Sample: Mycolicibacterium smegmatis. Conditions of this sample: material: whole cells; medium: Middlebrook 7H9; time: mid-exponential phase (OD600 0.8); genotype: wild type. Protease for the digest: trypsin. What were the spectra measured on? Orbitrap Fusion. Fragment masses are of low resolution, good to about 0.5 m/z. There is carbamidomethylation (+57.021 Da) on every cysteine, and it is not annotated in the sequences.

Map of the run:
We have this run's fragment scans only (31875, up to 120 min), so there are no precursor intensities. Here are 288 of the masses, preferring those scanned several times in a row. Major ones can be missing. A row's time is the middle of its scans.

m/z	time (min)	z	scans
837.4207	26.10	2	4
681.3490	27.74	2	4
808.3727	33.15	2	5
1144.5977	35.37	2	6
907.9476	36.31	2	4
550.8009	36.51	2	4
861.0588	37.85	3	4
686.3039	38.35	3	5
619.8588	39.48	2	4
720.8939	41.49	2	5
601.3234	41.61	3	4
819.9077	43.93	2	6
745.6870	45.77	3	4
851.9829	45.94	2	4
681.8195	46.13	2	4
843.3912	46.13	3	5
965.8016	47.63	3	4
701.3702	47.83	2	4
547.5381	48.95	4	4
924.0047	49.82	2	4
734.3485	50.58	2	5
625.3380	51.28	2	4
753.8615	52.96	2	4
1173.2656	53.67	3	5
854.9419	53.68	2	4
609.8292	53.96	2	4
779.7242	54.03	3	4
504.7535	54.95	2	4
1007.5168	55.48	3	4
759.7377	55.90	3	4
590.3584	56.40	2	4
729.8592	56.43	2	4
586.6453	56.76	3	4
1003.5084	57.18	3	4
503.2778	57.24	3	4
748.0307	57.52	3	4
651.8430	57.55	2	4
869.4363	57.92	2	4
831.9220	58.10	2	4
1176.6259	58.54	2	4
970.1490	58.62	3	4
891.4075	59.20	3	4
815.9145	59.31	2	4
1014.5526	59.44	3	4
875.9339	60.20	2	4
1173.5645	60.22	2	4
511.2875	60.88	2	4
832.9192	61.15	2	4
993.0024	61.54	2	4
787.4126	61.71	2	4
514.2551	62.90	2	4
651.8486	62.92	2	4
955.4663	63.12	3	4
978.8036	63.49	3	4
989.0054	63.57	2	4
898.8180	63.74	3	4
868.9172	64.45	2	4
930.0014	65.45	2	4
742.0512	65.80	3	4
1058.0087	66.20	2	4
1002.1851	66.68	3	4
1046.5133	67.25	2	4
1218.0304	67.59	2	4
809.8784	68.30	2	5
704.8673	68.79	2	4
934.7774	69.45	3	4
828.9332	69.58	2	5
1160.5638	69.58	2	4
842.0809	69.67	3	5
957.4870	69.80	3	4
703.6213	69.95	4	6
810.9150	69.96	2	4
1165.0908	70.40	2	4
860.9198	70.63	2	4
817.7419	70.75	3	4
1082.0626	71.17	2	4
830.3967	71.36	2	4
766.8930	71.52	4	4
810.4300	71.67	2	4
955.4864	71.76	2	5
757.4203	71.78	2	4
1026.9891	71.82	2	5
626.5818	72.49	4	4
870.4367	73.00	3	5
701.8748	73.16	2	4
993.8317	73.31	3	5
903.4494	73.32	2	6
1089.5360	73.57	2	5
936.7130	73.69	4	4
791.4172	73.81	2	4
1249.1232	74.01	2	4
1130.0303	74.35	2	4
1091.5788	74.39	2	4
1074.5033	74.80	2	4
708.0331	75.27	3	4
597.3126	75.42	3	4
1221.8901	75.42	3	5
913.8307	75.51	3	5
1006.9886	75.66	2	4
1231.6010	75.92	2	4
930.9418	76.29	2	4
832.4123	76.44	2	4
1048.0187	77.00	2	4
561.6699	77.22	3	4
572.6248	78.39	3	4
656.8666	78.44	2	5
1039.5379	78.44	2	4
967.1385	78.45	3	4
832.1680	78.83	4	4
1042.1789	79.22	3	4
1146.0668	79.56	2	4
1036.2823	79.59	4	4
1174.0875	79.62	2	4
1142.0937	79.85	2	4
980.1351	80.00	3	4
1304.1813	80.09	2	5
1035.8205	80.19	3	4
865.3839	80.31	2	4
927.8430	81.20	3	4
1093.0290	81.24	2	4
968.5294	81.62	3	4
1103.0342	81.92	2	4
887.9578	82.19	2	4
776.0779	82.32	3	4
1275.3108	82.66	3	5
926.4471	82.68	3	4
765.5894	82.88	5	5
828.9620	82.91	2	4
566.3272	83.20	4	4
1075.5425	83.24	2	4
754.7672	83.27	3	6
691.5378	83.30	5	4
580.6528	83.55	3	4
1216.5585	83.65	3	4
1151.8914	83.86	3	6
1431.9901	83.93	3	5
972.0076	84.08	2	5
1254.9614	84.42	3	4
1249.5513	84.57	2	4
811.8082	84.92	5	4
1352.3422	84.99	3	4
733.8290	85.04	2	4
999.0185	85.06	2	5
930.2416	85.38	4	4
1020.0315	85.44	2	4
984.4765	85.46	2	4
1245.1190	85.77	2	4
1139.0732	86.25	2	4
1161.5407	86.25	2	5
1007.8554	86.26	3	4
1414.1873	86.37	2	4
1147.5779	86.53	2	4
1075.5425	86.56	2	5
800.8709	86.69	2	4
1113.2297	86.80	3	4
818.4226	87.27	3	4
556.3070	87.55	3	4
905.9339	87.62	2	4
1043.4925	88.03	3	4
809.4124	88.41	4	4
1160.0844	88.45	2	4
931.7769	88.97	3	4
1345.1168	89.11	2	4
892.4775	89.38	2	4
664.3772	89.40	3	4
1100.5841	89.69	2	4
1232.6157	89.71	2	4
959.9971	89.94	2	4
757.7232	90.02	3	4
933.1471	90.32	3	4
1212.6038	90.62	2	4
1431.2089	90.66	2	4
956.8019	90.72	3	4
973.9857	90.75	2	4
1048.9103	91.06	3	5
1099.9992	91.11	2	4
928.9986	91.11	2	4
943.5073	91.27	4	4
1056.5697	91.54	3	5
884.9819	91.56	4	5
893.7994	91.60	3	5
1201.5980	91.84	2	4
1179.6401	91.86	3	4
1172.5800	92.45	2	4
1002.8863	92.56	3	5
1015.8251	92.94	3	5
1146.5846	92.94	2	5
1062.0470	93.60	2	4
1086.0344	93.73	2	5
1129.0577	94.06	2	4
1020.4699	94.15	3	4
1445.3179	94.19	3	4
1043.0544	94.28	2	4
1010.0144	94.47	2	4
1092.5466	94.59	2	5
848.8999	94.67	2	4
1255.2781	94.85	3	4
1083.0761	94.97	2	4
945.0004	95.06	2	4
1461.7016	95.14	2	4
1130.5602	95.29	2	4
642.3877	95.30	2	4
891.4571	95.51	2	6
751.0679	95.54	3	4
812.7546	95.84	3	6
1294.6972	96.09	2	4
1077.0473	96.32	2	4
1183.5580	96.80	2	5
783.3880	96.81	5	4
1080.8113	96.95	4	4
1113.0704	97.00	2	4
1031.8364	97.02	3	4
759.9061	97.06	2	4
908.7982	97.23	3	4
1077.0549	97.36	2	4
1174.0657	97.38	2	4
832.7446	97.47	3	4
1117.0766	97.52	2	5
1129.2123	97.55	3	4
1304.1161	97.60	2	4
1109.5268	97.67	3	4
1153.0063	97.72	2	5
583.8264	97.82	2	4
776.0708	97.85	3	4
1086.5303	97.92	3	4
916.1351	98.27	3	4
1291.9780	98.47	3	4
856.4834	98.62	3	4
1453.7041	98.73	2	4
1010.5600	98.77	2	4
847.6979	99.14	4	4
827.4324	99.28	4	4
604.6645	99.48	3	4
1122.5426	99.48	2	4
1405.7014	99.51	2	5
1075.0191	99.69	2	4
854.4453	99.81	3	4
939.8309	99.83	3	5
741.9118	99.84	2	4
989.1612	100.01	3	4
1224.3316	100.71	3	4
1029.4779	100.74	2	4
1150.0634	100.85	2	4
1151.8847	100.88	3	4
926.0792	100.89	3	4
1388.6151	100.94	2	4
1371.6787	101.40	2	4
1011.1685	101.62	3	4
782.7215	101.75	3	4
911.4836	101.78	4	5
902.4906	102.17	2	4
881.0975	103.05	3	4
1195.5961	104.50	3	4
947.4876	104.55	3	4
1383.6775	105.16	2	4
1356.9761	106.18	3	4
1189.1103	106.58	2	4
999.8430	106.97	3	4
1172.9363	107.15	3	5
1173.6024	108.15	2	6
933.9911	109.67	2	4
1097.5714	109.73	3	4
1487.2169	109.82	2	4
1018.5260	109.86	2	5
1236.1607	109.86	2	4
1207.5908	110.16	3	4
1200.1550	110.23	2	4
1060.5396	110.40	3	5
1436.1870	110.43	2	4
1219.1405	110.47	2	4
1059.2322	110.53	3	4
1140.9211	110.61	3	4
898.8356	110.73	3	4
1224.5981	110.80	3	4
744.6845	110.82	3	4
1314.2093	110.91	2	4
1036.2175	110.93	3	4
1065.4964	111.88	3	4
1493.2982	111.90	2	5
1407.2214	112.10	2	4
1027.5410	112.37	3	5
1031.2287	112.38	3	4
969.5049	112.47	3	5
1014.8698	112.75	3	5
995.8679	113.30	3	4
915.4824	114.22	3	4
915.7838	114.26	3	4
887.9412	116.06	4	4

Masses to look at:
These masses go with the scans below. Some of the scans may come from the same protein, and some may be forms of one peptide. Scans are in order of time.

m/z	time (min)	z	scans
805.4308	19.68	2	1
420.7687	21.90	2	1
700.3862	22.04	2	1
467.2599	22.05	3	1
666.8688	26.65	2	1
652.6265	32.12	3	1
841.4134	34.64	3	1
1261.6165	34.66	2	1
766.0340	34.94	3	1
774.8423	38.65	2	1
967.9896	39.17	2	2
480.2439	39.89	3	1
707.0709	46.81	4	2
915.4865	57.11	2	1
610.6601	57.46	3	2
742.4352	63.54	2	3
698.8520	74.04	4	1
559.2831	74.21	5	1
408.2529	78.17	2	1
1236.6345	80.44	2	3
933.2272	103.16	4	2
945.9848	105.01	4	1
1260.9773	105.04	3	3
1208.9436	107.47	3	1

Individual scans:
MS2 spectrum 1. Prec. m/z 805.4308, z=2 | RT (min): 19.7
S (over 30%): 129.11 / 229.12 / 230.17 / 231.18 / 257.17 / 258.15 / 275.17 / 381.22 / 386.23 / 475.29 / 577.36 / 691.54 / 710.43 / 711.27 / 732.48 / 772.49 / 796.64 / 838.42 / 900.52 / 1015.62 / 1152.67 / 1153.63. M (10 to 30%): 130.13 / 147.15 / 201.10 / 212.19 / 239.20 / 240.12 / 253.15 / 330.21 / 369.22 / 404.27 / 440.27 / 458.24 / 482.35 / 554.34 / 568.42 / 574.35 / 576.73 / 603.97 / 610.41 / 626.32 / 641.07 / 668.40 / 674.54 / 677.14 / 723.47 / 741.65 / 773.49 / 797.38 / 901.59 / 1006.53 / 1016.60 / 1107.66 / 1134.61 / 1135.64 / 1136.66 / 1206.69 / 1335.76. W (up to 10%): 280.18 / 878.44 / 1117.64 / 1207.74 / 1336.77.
Proposed peptide: VETKHDKPTVAEQK 99%
Source protein: Multifunctional 2-oxoglutarate metabolism enzyme (kgd, A0R2B1)
Interpreted peaks: 129.11 [y1-H2O], 147.15 [y1], 201.10 [a2], 229.12 [b2], 257.17 [y2-H2O], 258.15 [y2-NH3], 275.17 [y2], 330.21 [b3], 404.27 [y3], 440.27 [b4-H2O], 458.24 [b4], 475.29 [y4], 574.35 [y5], 603.97 [b11²⁺], 641.07 [y11²⁺], 668.40 [b12²⁺], 691.54 [y12²⁺], 710.43 [b6], 732.48 [b13²⁺], 772.49 [y7], 773.49 [y7+i], 796.64 [parent-H2O²⁺], 838.42 [b7], 900.52 [y8], 901.59 [y8+i], 1015.62 [y9], 1016.60 [y9+i], 1107.66 [a10], 1117.64 [b10-H2O], 1134.61 [y10-H2O], 1135.64 [b10], 1136.66 [b10+i], 1152.67 [y10], 1153.63 [y10+i], 1206.69 [b11], 1207.74 [b11+i], 1335.76 [b12], 1336.77 [b12+i]

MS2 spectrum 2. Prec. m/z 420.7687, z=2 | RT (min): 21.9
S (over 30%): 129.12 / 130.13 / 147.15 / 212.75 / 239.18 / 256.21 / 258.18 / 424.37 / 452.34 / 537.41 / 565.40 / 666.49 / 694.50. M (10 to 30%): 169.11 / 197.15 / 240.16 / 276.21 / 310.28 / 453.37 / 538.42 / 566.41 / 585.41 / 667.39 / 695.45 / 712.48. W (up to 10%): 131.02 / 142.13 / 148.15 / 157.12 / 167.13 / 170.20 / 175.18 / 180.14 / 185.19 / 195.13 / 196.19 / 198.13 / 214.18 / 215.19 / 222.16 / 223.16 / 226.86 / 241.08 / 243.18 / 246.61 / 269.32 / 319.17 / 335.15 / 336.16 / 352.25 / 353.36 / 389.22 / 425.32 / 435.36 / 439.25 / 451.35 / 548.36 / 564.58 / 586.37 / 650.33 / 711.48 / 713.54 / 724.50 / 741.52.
Proposed peptide: VRPVLEK 99%
Source protein: Multifunctional 2-oxoglutarate metabolism enzyme (kgd, A0R2B1)
Interpreted peaks: 129.12 [y1-H2O], 147.15 [y1], 239.18 [b2-NH3], 256.21 [b2], 276.21 [y2], 336.16 [b3-NH3], 353.36 [b3], 389.22 [y3], 435.36 [b4-NH3], 452.34 [b4], 453.37 [b4+i], 548.36 [b5-NH3], 565.40 [b5], 566.41 [b5+i], 585.41 [y5], 586.37 [y5+i], 694.50 [b6], 695.45 [b6+i], 724.50 [y6-NH3], 741.52 [y6]

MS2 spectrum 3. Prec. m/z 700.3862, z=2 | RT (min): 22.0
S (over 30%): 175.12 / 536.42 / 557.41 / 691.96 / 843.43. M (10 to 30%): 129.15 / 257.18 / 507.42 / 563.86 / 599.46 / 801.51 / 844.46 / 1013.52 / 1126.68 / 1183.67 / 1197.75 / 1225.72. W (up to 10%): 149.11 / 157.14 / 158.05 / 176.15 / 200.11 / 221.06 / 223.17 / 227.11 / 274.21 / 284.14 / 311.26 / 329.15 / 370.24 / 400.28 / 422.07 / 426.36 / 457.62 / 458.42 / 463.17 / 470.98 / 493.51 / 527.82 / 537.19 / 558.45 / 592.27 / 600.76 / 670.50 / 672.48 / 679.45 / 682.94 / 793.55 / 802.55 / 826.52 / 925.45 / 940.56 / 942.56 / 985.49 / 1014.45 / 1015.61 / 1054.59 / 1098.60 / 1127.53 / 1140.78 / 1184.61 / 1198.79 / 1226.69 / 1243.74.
Proposed peptide: AKENREDVAIVR 99%
Source protein: Multifunctional 2-oxoglutarate metabolism enzyme (kgd, A0R2B1)
Interpreted peaks: 157.14 [y1-H2O], 158.05 [y1-NH3], 175.12 [y1], 200.11 [b2], 257.18 [y2-NH3], 274.21 [y2], 311.26 [b3-H2O], 329.15 [b3], 370.24 [y3-NH3], 426.36 [b4-NH3], 507.42 [b9²⁺], 536.42 [y9²⁺], 557.41 [y5], 558.45 [y5+i], 563.86 [b10²⁺], 599.46 [b5], 672.48 [y6], 801.51 [y7], 802.55 [y7+i], 826.52 [b7-NH3], 843.43 [b7], 844.46 [b7+i], 925.45 [b8-NH3], 940.56 [y8-NH3], 942.56 [b8], 985.49 [a9], 1013.52 [b9], 1014.45 [b9+i], 1054.59 [y9-NH3], 1098.60 [a10], 1126.68 [b10], 1127.53 [b10+i], 1183.67 [y10-NH3], 1184.61 [y10-NH3+i], 1197.75 [a11], 1225.72 [b11], 1226.69 [b11+i]

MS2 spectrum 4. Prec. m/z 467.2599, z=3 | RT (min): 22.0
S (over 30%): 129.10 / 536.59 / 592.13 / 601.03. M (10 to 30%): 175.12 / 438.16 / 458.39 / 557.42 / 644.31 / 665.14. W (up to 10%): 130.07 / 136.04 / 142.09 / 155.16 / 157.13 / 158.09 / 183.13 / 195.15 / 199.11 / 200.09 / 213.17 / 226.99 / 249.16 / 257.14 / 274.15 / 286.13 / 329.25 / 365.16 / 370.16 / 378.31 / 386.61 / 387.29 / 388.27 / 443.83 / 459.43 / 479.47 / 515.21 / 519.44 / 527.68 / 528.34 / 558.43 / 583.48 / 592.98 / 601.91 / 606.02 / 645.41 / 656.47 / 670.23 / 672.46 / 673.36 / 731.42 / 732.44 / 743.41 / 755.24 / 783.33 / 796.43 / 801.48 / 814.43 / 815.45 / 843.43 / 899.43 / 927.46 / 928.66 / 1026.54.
The same neutral mass as scan 3, at another charge and at about the same time. Recurring here: that scan's b3, b7, y1, y2, y5, y6, y7 and y9²⁺.
Proposed peptide: AKENREDVAIVR 99%
Source protein: Multifunctional 2-oxoglutarate metabolism enzyme (kgd, A0R2B1)
Interpreted peaks: 157.13 [y1-H2O], 158.09 [y1-NH3], 175.12 [y1], 183.13 [b2-NH3], 200.09 [b2], 257.14 [y2-NH3], 274.15 [y2], 329.25 [b3], 387.29 [y3], 388.27 [y3+i], 458.39 [y4], 459.43 [y4+i], 479.47 [y8²⁺], 536.59 [y9²⁺], 557.42 [y5], 558.43 [y5+i], 601.03 [y10²⁺], 665.14 [y11²⁺], 672.46 [y6], 673.36 [y6+i], 801.48 [y7], 843.43 [b7]

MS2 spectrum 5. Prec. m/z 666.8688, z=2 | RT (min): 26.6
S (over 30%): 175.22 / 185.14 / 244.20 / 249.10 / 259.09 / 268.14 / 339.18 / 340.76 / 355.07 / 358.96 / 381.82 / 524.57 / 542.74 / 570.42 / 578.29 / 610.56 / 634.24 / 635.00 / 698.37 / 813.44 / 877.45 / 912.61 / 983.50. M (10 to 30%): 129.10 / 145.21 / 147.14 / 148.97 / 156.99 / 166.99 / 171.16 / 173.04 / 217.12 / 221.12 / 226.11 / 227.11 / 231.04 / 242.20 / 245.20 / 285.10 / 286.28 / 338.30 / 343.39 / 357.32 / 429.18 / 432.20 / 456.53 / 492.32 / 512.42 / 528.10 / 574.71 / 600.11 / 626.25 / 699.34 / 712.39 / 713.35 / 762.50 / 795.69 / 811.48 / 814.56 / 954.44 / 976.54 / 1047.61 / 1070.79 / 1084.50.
Proposed peptide: LATAVDKAM[+15.9949]LQR 99%
Source protein: Multifunctional 2-oxoglutarate metabolism enzyme (kgd, A0R2B1)
Interpreted peaks: 156.99 [a2 or y1-H2O], 166.99 [b2-H2O], 175.22 [y1], 185.14 [b2], 268.14 [b3-H2O], 285.10 [y2-H2O], 339.18 [b4-H2O], 357.32 [b4], 381.82 [y6²⁺], 456.53 [b5], 524.57 [y9²⁺], 610.56 [y11²⁺], 634.24 [y5], 762.50 [y6], 877.45 [y7], 976.54 [y8], 1047.61 [y9]

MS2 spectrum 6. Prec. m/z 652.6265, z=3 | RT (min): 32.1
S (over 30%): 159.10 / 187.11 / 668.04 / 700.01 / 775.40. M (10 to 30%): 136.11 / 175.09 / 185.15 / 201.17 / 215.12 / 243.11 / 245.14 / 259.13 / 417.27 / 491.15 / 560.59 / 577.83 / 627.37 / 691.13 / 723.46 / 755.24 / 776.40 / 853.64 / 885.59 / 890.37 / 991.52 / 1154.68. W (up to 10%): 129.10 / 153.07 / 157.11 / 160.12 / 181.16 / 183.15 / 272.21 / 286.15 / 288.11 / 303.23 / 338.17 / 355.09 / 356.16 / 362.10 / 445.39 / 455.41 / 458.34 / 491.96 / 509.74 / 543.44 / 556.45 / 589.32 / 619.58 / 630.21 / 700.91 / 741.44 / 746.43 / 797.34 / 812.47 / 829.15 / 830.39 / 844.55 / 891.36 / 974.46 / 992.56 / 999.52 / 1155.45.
Proposed peptide: SVLEEPM[+15.9949]YTDGEGDRNK 99%
Source protein: Multifunctional 2-oxoglutarate metabolism enzyme (kgd, A0R2B1)
Interpreted peaks: 129.10 [y1-H2O], 136.11 [imm. Y], 159.10 [a2], 187.11 [b2], 215.12 [b4²⁺], 243.11 [y2-H2O], 272.21 [a3], 417.27 [y3], 577.83 [y10²⁺], 589.32 [y5], 627.37 [a6], 700.01 [y12²⁺], 775.40 [y7], 776.40 [y7+i], 829.15 [y14²⁺], 885.59 [y15²⁺], 890.37 [y8], 891.36 [y8+i], 974.46 [y9-NH3], 991.52 [y9], 992.56 [y9+i]

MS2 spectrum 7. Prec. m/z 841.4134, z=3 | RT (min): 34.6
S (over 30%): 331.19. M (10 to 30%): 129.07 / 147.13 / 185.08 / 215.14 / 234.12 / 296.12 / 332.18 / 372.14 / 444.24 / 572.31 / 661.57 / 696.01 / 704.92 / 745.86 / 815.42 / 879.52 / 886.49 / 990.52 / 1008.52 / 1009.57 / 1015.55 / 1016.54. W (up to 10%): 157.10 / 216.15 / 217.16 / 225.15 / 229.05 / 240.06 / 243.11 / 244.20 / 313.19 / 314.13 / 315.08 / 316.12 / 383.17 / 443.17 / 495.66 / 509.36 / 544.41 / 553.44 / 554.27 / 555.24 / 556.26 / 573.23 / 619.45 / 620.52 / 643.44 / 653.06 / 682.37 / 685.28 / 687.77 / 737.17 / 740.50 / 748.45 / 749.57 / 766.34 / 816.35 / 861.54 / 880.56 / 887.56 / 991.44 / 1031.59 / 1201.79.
Proposed peptide: ELEKHEIEPSESVEADQQIPSK 99%
Source protein: Multifunctional 2-oxoglutarate metabolism enzyme (kgd, A0R2B1)
Interpreted peaks: 129.07 [y1-H2O], 147.13 [y1], 215.14 [a2], 225.15 [b2-H2O], 234.12 [y2], 243.11 [b2], 313.19 [y3-H2O], 314.13 [y3-NH3], 331.19 [y3], 372.14 [b3], 444.24 [y4], 553.44 [b9²⁺], 572.31 [y5], 573.23 [y5+i], 661.57 [b11²⁺], 682.37 [y6-H2O], 696.01 [b12-H2O²⁺], 704.92 [b12²⁺], 745.86 [b13-NH3²⁺ or b13-H2O²⁺], 748.45 [b6-H2O], 766.34 [b6], 815.42 [y7], 816.35 [y7+i], 886.49 [y8], 887.56 [y8+i], 990.52 [b8-H2O], 1008.52 [b8], 1009.57 [b8+i], 1015.55 [y9], 1016.54 [y9+i]

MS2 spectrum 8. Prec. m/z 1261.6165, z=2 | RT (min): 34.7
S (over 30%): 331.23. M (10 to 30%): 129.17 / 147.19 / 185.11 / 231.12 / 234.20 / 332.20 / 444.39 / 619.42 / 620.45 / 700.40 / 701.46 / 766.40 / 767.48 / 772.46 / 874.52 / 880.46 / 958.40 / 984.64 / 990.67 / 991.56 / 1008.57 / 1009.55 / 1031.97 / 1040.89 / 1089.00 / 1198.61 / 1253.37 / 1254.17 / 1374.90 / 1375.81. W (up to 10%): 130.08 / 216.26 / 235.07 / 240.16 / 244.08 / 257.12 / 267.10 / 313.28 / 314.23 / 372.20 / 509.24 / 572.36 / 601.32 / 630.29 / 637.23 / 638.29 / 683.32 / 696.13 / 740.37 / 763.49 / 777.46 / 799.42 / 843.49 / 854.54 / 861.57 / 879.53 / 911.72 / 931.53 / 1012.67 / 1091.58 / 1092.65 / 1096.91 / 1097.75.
The same neutral mass as scan 7, in a different charge state and at about the same time. Shared peaks include scan 7's b3, b6, b8, y1, y2, y3, y4 and y5.
Proposed peptide: ELEKHEIEPSESVEADQQIPSK 99%
Source protein: Multifunctional 2-oxoglutarate metabolism enzyme (kgd, A0R2B1)
Interpreted peaks: 129.17 [y1-H2O], 147.19 [y1], 216.26 [y2-H2O], 234.20 [y2], 313.28 [y3-H2O], 331.23 [y3], 372.20 [b3], 444.39 [y4], 572.36 [y5], 601.32 [y11²⁺], 619.42 [b5-H2O], 700.40 [y6], 701.46 [y6+i], 766.40 [b6], 854.54 [b15²⁺], 861.57 [b7-H2O], 879.53 [b7], 990.67 [b8-H2O], 991.56 [b8-NH3], 1008.57 [b8], 1009.55 [b8+i]

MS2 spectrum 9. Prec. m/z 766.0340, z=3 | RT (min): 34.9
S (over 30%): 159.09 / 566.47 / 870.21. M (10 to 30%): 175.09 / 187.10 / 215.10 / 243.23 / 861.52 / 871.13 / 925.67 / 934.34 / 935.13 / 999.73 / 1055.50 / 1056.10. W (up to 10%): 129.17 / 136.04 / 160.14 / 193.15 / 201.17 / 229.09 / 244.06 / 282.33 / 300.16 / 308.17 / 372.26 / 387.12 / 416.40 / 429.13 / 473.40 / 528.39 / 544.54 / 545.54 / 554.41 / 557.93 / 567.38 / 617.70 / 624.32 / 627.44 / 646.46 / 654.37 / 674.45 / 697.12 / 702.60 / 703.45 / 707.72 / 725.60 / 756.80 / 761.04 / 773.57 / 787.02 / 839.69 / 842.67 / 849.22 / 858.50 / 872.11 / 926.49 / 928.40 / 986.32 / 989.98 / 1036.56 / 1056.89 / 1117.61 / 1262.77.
Against scan 6, this peptide measures about 340.22 Da heavier. The peaks in common include that scan's b2 and b4²⁺. Shifted by that mass, divided by the ion's charge: scan 6's y12²⁺ to 870.21 (y15²⁺ here), y15²⁺ to 1055.50 (y18²⁺ here).
Proposed peptide: SVLEEPMYTDGEGDRNKVTR 99%
Source protein: Multifunctional 2-oxoglutarate metabolism enzyme (kgd, A0R2B1)
Interpreted peaks: 136.04 [imm. Y], 159.09 [a2], 175.09 [y1], 187.10 [b2], 215.10 [b4²⁺], 300.16 [b3], 429.13 [b4], 473.40 [y8²⁺], 566.47 [y10²⁺], 674.45 [y12²⁺ or b18³⁺], 773.57 [y6], 870.21 [y15²⁺], 925.67 [y16-H2O²⁺], 934.34 [y16²⁺], 989.98 [y17-H2O²⁺], 1055.50 [y18²⁺]

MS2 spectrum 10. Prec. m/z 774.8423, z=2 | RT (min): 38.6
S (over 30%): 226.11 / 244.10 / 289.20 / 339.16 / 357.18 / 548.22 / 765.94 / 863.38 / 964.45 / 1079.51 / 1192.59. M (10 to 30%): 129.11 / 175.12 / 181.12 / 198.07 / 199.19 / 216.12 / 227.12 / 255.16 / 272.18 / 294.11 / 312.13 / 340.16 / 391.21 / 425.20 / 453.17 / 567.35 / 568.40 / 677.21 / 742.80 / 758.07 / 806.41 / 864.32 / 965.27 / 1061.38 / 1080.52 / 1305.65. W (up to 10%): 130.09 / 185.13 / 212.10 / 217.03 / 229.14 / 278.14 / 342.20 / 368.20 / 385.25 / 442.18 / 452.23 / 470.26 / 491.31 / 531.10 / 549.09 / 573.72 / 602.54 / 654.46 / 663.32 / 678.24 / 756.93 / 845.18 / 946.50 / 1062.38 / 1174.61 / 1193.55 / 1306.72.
Proposed peptide: QDLLDTGEEGSDNR 99%
Source protein: Multifunctional 2-oxoglutarate metabolism enzyme (kgd, A0R2B1)
Interpreted peaks: 175.12 [y1], 216.12 [a2], 226.11 [b2-H2O], 244.10 [b2], 272.18 [y2-NH3], 289.20 [y2], 339.16 [b3-H2O], 357.18 [b3], 452.23 [b4-H2O], 453.17 [b4-NH3], 470.26 [b4], 491.31 [y4], 548.22 [y5], 549.09 [y5+i], 567.35 [b5-H2O], 677.21 [y6], 678.24 [y6+i], 765.94 [parent-H2O²⁺], 806.41 [y7], 863.38 [y8], 864.32 [y8+i], 946.50 [y9-H2O], 964.45 [y9], 965.27 [y9+i], 1079.51 [y10], 1080.52 [y10+i], 1192.59 [y11], 1193.55 [y11+i], 1305.65 [y12], 1306.72 [y12+i]

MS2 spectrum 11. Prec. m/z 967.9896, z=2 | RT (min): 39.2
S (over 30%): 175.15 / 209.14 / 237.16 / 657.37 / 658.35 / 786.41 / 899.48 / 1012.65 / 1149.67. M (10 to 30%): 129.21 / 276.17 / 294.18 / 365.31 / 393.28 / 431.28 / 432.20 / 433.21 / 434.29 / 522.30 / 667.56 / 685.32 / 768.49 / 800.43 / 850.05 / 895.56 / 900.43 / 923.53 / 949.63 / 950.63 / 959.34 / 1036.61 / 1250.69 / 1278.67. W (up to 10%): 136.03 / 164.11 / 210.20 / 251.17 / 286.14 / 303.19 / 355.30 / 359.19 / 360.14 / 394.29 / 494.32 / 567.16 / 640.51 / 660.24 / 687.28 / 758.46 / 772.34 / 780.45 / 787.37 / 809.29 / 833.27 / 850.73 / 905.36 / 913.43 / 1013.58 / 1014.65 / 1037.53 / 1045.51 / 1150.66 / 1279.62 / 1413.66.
Proposed peptide: HVGVEYTHILEPEQQR 99%
Source protein: Multifunctional 2-oxoglutarate metabolism enzyme (kgd, A0R2B1)
Interpreted peaks: 136.03 [imm. Y], 175.15 [y1], 209.14 [a2], 237.16 [b2], 276.17 [b3-H2O], 286.14 [y2-NH3], 294.18 [b3], 303.19 [y2], 365.31 [a4], 393.28 [b4], 431.28 [y3], 494.32 [a5], 522.30 [b5], 657.37 [y5], 658.35 [y5+i], 685.32 [b6], 758.46 [a7], 768.49 [b7-H2O or y6-H2O], 786.41 [y6 or b7], 850.05 [y14²⁺], 899.48 [y7], 900.43 [y7+i], 905.36 [b8-H2O], 923.53 [b8], 959.34 [parent-H2O²⁺], 1012.65 [y8], 1013.58 [y8+i], 1036.61 [b9], 1037.53 [b9+i], 1149.67 [y9], 1150.66 [y9+i], 1250.69 [y10], 1278.67 [b11], 1279.62 [b11+i], 1413.66 [y11]

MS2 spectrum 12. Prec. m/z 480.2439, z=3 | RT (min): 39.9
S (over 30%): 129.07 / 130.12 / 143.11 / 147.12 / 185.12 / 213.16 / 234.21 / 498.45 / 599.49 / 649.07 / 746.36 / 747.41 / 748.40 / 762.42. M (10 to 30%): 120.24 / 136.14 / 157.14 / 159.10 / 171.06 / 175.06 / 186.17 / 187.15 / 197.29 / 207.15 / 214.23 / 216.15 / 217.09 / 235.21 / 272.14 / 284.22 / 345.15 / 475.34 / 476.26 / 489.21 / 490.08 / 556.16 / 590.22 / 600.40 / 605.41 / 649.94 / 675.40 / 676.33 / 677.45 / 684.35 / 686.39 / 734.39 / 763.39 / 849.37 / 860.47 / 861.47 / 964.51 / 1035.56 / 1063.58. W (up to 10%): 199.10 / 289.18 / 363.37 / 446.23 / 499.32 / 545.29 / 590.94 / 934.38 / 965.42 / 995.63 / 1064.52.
Proposed peptide: AAVSDIRDFTESK 99%
Source protein: Multifunctional 2-oxoglutarate metabolism enzyme (kgd, A0R2B1)
Interpreted peaks: 120.24 [imm. F], 129.07 [y1-H2O], 143.11 [b2], 147.12 [y1], 216.15 [y2-H2O], 234.21 [y2], 345.15 [y3-H2O], 363.37 [y3], 446.23 [y4-H2O], 498.45 [y8²⁺], 556.16 [y9²⁺], 599.49 [y10²⁺], 649.07 [y11²⁺], 684.35 [y12²⁺], 995.63 [y8]

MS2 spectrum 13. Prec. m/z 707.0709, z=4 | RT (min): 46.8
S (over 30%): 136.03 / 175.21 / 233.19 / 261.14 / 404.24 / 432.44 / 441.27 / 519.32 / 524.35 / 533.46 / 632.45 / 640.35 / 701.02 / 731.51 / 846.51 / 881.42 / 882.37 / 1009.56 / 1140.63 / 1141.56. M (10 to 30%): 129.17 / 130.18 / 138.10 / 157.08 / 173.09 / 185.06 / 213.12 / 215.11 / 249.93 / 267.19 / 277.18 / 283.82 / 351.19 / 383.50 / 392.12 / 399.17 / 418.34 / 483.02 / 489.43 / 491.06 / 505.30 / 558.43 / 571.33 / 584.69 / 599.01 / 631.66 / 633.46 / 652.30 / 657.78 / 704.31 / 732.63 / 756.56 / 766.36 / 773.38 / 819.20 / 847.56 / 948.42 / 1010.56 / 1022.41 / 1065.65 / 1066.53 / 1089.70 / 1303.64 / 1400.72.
Proposed peptide: RGHNEGDDPSMTQPYMYDVIDTKR 99%
Source protein: Multifunctional 2-oxoglutarate metabolism enzyme (kgd, A0R2B1)
Interpreted peaks: 129.17 [a1], 136.03 [imm. Y], 157.08 [y1-H2O], 175.21 [y1], 233.19 [b4²⁺], 351.19 [b3], 404.24 [y3], 441.27 [b8²⁺], 505.30 [y8²⁺], 519.32 [y4], 533.46 [b10²⁺], 599.01 [b11²⁺], 632.45 [y5], 640.35 [b12-H2O²⁺], 652.30 [y10²⁺], 701.02 [y11²⁺], 704.31 [b13-H2O²⁺], 731.51 [y6], 732.63 [y6+i], 766.36 [b7], 846.51 [y7], 881.42 [b8], 882.37 [b8+i], 1009.56 [y8], 1010.56 [y8+i], 1140.63 [y9], 1141.56 [y9+i], 1303.64 [y10], 1400.72 [y11]

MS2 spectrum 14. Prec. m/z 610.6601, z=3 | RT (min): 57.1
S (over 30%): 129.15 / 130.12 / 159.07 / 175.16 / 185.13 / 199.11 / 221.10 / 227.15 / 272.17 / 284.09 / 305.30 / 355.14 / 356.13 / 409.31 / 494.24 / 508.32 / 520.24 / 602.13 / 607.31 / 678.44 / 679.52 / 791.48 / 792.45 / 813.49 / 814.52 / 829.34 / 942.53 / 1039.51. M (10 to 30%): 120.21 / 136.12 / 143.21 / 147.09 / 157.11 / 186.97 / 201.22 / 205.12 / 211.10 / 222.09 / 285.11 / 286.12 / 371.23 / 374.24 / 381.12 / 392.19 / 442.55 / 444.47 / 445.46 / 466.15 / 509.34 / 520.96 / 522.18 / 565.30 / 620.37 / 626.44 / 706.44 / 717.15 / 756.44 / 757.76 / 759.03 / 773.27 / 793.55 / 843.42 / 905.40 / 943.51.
Proposed peptide: IGDAHLALPEGFTVHPR 99%
Source protein: Multifunctional 2-oxoglutarate metabolism enzyme (kgd, A0R2B1)
Interpreted peaks: 120.21 [imm. F], 143.21 [a2], 157.11 [y1-H2O], 175.16 [y1], 205.12 [y3²⁺], 272.17 [y2], 305.30 [y5²⁺], 392.19 [y3-NH3], 409.31 [y3], 494.24 [b5], 508.32 [y4], 520.24 [y9²⁺], 607.31 [b6], 678.44 [b7], 679.52 [b7+i], 756.44 [y6], 773.27 [y14²⁺], 791.48 [b8], 792.45 [b8+i], 813.49 [y7], 814.52 [y7+i], 942.53 [y8], 1039.51 [y9]

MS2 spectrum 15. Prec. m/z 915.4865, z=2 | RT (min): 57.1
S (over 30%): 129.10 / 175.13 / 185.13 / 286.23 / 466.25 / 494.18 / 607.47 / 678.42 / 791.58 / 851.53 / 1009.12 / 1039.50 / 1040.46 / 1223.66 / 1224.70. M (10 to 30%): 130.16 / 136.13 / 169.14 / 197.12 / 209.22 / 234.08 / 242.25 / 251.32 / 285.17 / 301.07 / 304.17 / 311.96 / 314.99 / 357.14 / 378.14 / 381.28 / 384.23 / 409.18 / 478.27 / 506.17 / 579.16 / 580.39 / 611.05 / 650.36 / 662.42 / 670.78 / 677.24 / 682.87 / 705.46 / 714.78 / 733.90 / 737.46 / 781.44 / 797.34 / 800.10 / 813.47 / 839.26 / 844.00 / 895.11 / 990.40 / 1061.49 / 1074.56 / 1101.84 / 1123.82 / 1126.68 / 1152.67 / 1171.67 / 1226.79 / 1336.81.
Same neutral mass as scan 14, in a different charge state and at about the same time. The peaks in common include scan 14's b5, b6, b7, b8, y1, y3, y7 and y9.
Proposed peptide: IGDAHLALPEGFTVHPR 99%
Source protein: Multifunctional 2-oxoglutarate metabolism enzyme (kgd, A0R2B1)
Interpreted peaks: 175.13 [y1], 286.23 [b3], 357.14 [b4], 409.18 [y3], 466.25 [a5], 494.18 [b5], 607.47 [b6], 650.36 [a7], 678.42 [b7], 737.46 [y13²⁺], 791.58 [b8], 813.47 [y7], 1039.50 [y9], 1040.46 [y9+i], 1074.56 [b11], 1152.67 [y10], 1223.66 [y11], 1224.70 [y11+i], 1336.81 [y12]

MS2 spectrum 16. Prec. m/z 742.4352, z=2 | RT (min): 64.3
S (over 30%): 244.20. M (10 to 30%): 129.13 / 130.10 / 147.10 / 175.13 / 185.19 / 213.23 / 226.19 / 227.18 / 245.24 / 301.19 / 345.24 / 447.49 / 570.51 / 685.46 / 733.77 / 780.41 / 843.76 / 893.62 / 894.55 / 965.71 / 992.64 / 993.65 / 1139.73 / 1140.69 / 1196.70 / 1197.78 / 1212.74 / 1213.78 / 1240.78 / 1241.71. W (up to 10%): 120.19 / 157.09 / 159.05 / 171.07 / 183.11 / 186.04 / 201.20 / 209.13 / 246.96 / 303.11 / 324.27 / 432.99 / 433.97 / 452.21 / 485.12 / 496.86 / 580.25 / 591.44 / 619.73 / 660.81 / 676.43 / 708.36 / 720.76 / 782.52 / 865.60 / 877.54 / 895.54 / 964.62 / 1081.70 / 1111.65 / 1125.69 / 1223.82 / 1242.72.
Proposed peptide: DGIQRPLIVFTPK 99%
Source protein: Multifunctional 2-oxoglutarate metabolism enzyme (kgd, A0R2B1)
Interpreted peaks: 120.19 [imm. F], 129.13 [y1-H2O], 147.10 [y1], 226.19 [y2-H2O], 244.20 [y2], 345.24 [y3], 447.49 [b8²⁺], 496.86 [b9²⁺], 570.51 [b10²⁺ or b5], 591.44 [y5], 733.77 [parent-H2O²⁺], 780.41 [b7], 865.60 [a8], 893.62 [b8], 894.55 [b8+i], 964.62 [a9], 992.64 [b9], 993.65 [b9+i], 1111.65 [a10], 1139.73 [b10], 1212.74 [a11], 1223.82 [b11-NH3], 1240.78 [b11]

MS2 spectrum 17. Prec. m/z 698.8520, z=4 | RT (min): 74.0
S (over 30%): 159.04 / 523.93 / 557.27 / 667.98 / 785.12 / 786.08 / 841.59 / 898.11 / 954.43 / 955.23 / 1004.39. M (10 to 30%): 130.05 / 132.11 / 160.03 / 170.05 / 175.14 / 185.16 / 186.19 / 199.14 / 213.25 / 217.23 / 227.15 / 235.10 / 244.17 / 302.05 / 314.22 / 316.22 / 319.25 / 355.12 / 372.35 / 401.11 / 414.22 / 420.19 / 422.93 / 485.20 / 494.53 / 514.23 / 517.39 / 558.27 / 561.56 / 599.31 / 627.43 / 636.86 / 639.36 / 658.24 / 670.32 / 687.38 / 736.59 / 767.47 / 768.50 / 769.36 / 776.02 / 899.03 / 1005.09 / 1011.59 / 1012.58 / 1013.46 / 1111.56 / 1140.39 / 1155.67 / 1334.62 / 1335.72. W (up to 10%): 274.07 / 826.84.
Proposed peptide: WGQLSDVVLLLPHGHEGQGPDHTSGR 99%
Source protein: Multifunctional 2-oxoglutarate metabolism enzyme (kgd, A0R2B1)
Interpreted peaks: 159.04 [imm. W], 175.14 [y1], 244.17 [b2], 302.05 [y3-NH3], 319.25 [y3], 355.12 [b3-NH3], 372.35 [b3], 420.19 [y4], 485.20 [b4], 523.93 [y15³⁺], 557.27 [y5], 558.27 [y5+i], 561.56 [y16³⁺], 636.86 [y18³⁺], 639.36 [y12²⁺], 667.98 [y13²⁺], 670.32 [b6-NH3], 687.38 [b6], 736.59 [y14²⁺], 769.36 [y7], 776.02 [y15-H2O²⁺], 785.12 [y15²⁺], 826.84 [b15²⁺], 841.59 [y16²⁺], 898.11 [y17²⁺], 954.43 [y9], 1004.39 [y19²⁺], 1011.59 [y10], 1111.56 [b10], 1140.39 [y11], 1334.62 [y13], 1335.72 [y13+i]

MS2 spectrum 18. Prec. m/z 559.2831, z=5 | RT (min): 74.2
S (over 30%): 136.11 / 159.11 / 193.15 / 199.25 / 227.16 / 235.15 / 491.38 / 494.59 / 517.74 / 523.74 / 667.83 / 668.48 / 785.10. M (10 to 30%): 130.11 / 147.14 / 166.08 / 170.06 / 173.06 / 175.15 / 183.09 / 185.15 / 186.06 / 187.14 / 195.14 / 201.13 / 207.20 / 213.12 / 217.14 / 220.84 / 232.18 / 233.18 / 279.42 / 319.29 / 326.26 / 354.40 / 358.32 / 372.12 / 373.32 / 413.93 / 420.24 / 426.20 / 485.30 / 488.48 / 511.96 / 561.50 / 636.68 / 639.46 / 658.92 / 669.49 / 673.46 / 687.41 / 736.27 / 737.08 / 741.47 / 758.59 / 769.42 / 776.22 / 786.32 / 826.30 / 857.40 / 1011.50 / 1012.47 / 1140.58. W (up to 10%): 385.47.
Same neutral mass as scan 17, at another charge and at about the same time. Shared peaks include that scan's y10, y11, y12²⁺, y13²⁺, y14²⁺, y15²⁺, y15³⁺ and y16³⁺.
Proposed peptide: WGQLSDVVLLLPHGHEGQGPDHTSGR 99%
Source protein: Multifunctional 2-oxoglutarate metabolism enzyme (kgd, A0R2B1)
Interpreted peaks: 159.11 [imm. W], 175.15 [y1], 232.18 [y2], 279.42 [y5²⁺], 319.29 [y3], 372.12 [b3], 385.47 [y7²⁺], 413.93 [y8²⁺], 420.24 [y4], 485.30 [b4], 491.38 [y14³⁺], 523.74 [y15³⁺], 561.50 [y16³⁺], 639.46 [y12²⁺], 667.83 [y13²⁺], 687.41 [b6], 736.27 [y14²⁺], 758.59 [b14²⁺], 769.42 [y7], 785.10 [y15²⁺], 826.30 [y8], 1011.50 [y10], 1012.47 [b19²⁺], 1140.58 [y11]

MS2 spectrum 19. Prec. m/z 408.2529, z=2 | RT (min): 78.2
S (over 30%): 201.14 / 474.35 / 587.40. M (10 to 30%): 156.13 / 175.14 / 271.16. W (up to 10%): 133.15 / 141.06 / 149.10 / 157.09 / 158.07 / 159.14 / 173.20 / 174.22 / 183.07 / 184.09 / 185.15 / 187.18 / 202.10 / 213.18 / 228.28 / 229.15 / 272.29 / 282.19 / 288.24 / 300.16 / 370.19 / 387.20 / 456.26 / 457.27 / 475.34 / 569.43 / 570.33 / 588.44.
Proposed peptide: DILSVLR 99%
Source protein: Multifunctional 2-oxoglutarate metabolism enzyme (kgd, A0R2B1)
Interpreted peaks: 158.07 [y1-NH3], 175.14 [y1], 201.14 [a2], 229.15 [b2], 271.16 [y2-NH3], 288.24 [y2], 370.19 [y3-NH3], 387.20 [y3], 474.35 [y4], 475.34 [y4+i], 569.43 [y5-H2O], 587.40 [y5], 588.44 [y5+i]

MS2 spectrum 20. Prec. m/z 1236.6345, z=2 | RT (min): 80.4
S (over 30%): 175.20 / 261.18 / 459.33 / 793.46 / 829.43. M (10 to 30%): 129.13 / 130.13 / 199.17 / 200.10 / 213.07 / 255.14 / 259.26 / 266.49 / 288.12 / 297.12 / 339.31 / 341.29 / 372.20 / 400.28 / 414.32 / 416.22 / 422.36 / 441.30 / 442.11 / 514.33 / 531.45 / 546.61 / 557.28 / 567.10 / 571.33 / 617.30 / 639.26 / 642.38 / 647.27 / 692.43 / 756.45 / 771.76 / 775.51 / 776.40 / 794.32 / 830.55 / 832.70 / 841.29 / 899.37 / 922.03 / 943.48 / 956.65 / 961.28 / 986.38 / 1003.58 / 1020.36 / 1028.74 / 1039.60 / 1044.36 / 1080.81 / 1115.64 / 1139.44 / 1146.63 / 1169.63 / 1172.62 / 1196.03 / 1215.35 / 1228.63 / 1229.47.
Proposed peptide: KTGEEFTPLQLLATNPDGTPTGGK 99%
Source protein: Multifunctional 2-oxoglutarate metabolism enzyme (kgd, A0R2B1)
Interpreted peaks: 129.13 [y1-H2O], 213.07 [b2-NH3], 259.26 [a3], 261.18 [y3], 416.22 [b4], 441.30 [y5-H2O], 459.33 [y5], 617.30 [y7], 692.43 [b6], 793.46 [b7], 794.32 [b7+i], 829.43 [y9], 830.55 [y9+i], 943.48 [y10], 1003.58 [b9], 1115.64 [y12], 1172.62 [y23²⁺], 1228.63 [y13], 1229.47 [y13+i]

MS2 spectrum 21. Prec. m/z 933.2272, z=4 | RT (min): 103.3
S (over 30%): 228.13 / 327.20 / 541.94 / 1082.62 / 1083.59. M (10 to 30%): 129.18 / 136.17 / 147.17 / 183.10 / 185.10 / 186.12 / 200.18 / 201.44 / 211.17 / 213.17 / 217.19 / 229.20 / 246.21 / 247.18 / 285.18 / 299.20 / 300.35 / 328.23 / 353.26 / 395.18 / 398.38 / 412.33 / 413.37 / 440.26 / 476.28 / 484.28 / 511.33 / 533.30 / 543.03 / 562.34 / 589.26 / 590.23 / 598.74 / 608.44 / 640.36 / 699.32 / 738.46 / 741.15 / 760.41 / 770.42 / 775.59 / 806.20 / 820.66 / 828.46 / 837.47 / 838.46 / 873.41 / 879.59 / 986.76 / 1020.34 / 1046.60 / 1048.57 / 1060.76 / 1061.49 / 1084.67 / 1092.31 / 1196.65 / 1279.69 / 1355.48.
Proposed peptide: LNVLANIVGKPYSQIFSEFEGNLNPSQAHGSGDVK 99%
Source protein: Multifunctional 2-oxoglutarate metabolism enzyme (kgd, A0R2B1)
Interpreted peaks: 136.17 [imm. Y], 147.17 [y1], 200.18 [a2], 211.17 [b2-NH3], 228.13 [b2], 246.21 [y2], 299.20 [a3], 327.20 [b3], 412.33 [a4], 440.26 [b4], 511.33 [b5], 541.94 [y11²⁺], 562.34 [y6], 699.32 [y7], 738.46 [b7], 770.42 [y8], 806.20 [b15²⁺], 837.47 [b8], 838.46 [b8+i], 1060.76 [y20²⁺], 1082.62 [y11], 1083.59 [y11+i], 1196.65 [y12]

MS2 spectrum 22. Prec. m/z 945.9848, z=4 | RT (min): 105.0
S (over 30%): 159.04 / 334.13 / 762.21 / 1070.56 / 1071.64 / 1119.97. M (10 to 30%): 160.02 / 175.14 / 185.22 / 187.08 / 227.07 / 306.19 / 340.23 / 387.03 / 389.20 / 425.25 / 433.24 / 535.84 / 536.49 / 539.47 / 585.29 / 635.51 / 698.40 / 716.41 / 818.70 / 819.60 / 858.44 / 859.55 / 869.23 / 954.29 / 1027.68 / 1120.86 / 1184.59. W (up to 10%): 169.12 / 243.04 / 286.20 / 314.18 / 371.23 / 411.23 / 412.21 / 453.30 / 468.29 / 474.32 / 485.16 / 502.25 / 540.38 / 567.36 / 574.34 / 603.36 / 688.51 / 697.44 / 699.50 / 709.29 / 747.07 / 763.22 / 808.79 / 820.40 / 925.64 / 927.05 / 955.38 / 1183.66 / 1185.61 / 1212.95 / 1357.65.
Proposed peptide: FWVQEEPANQGAWPSFGLTLPEILPDHFTGLKR 99%
Source protein: Multifunctional 2-oxoglutarate metabolism enzyme (kgd, A0R2B1)
Interpreted peaks: 159.04 [imm. W], 175.14 [y1], 286.20 [y2-NH3], 306.19 [a2], 334.13 [b2], 433.24 [b3], 535.84 [y9²⁺], 574.34 [y5], 747.07 [y20³⁺], 762.21 [y13²⁺], 808.79 [y21³⁺], 818.70 [y14²⁺], 858.44 [y7], 859.55 [y7+i], 869.23 [y15²⁺], 925.64 [y16²⁺], 954.29 [y17²⁺], 1027.68 [y18²⁺], 1070.56 [y9], 1119.97 [y20²⁺], 1183.66 [y10], 1212.95 [y21²⁺], 1357.65 [b12]

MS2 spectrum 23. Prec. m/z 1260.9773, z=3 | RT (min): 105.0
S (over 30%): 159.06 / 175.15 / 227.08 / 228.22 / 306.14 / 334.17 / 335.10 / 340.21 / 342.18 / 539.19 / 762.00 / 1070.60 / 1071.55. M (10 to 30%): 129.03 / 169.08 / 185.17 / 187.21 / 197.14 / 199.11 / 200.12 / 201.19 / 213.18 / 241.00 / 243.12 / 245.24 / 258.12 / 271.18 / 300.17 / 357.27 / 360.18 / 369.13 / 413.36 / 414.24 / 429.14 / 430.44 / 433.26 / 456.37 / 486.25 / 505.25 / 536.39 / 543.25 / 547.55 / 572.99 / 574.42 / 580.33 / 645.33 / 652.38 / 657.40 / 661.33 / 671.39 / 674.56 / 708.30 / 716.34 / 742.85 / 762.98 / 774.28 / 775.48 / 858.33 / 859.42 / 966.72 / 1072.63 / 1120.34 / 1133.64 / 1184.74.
The same neutral mass as scan 22, in a different charge state and at about the same time. Recurring here: scan 22's b2, b3, y1, y5, y7, y9 and y13²⁺.
Proposed peptide: FWVQEEPANQGAWPSFGLTLPEILPDHFTGLKR 90%
Source protein: Multifunctional 2-oxoglutarate metabolism enzyme (kgd, A0R2B1)
Interpreted peaks: 159.06 [imm. W], 175.15 [y1], 306.14 [a2], 334.17 [b2], 433.26 [b3], 456.37 [y4-NH3], 543.25 [b4-H2O], 574.42 [y5], 762.00 [y13²⁺], 858.33 [y7], 859.42 [y7+i], 966.72 [b17²⁺], 1070.60 [y9], 1071.55 [y9+i]

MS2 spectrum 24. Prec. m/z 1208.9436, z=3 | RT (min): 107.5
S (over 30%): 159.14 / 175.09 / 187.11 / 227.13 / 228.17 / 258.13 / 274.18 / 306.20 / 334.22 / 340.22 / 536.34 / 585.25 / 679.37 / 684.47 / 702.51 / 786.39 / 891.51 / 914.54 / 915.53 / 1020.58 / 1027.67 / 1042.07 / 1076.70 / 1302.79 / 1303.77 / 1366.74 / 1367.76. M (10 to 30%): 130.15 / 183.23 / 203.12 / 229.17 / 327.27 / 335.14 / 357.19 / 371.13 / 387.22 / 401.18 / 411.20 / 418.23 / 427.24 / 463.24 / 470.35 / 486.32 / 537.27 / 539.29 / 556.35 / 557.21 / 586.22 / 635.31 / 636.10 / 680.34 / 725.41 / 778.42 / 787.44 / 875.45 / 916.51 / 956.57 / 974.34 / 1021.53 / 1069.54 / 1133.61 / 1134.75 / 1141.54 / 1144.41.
Relative to scan 23, the neutral mass is about 156.10 Da lighter. The peaks in common include scan 23's b2. Moved by the same mass: that scan's y5 to 418.23 (y4 here), y7 to 702.51 (y6 here), y9 to 914.54 (y8 here).
Proposed peptide: FWVQEEPANQGAWPSFGLTLPEILPDHFTGLK 90%
Source protein: Multifunctional 2-oxoglutarate metabolism enzyme (kgd, A0R2B1)
Interpreted peaks: 130.15 [y1-NH3], 159.14 [imm. W], 306.20 [a2], 334.22 [b2], 418.23 [y4], 702.51 [y6], 914.54 [y8], 1027.67 [y9], 1042.07 [y19²⁺], 1366.74 [y12], 1367.76 [y12+i]

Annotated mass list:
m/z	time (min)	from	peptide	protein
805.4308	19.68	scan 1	VETKHDKPTVAEQK	kgd
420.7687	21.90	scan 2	VRPVLEK	kgd
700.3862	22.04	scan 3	AKENREDVAIVR	kgd
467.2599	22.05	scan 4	AKENREDVAIVR	kgd
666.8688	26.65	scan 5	LATAVDKAM[+15.9949]LQR	kgd
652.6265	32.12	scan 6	SVLEEPM[+15.9949]YTDGEGDRNK	kgd
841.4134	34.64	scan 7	ELEKHEIEPSESVEADQQIPSK	kgd
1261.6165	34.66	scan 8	ELEKHEIEPSESVEADQQIPSK	kgd
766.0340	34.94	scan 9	SVLEEPMYTDGEGDRNKVTR	kgd
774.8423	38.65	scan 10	QDLLDTGEEGSDNR	kgd
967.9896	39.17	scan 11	HVGVEYTHILEPEQQR	kgd
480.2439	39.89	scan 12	AAVSDIRDFTESK	kgd
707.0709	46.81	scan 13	RGHNEGDDPSMTQPYMYDVIDTKR	kgd
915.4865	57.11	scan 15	IGDAHLALPEGFTVHPR	kgd
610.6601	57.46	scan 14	IGDAHLALPEGFTVHPR	kgd
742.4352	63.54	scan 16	DGIQRPLIVFTPK	kgd
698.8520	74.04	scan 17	WGQLSDVVLLLPHGHEGQGPDHTSGR	kgd
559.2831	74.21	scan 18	WGQLSDVVLLLPHGHEGQGPDHTSGR	kgd
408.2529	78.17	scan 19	DILSVLR	kgd
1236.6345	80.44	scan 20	KTGEEFTPLQLLATNPDGTPTGGK	kgd
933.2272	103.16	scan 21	LNVLANIVGKPYSQIFSEFEGNLNPSQAHGSGDVK	kgd
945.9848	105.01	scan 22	FWVQEEPANQGAWPSFGLTLPEILPDHFTGLKR	kgd
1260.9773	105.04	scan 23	FWVQEEPANQGAWPSFGLTLPEILPDHFTGLKR	kgd
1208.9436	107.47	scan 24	FWVQEEPANQGAWPSFGLTLPEILPDHFTGLK	kgd

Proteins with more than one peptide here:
- Scans 1, 2, 3, 4, 5, 6, 7, 8, 9, 10, 11, 12, 13, 14, 15, 16, 17, 18, 19, 20, 21, 22, 23 and 24: 19 peptides of Multifunctional 2-oxoglutarate metabolism enzyme (kgd, A0R2B1). These scans cover residues 434-440, 446-461, 467-480, 543-577, 621-634, 745-768, 809-866, 919-942, 999-1024, 1058-1070, 1077-1089, 1092-1111, 1128-1139 and 1165-1197 of its 1227 residues.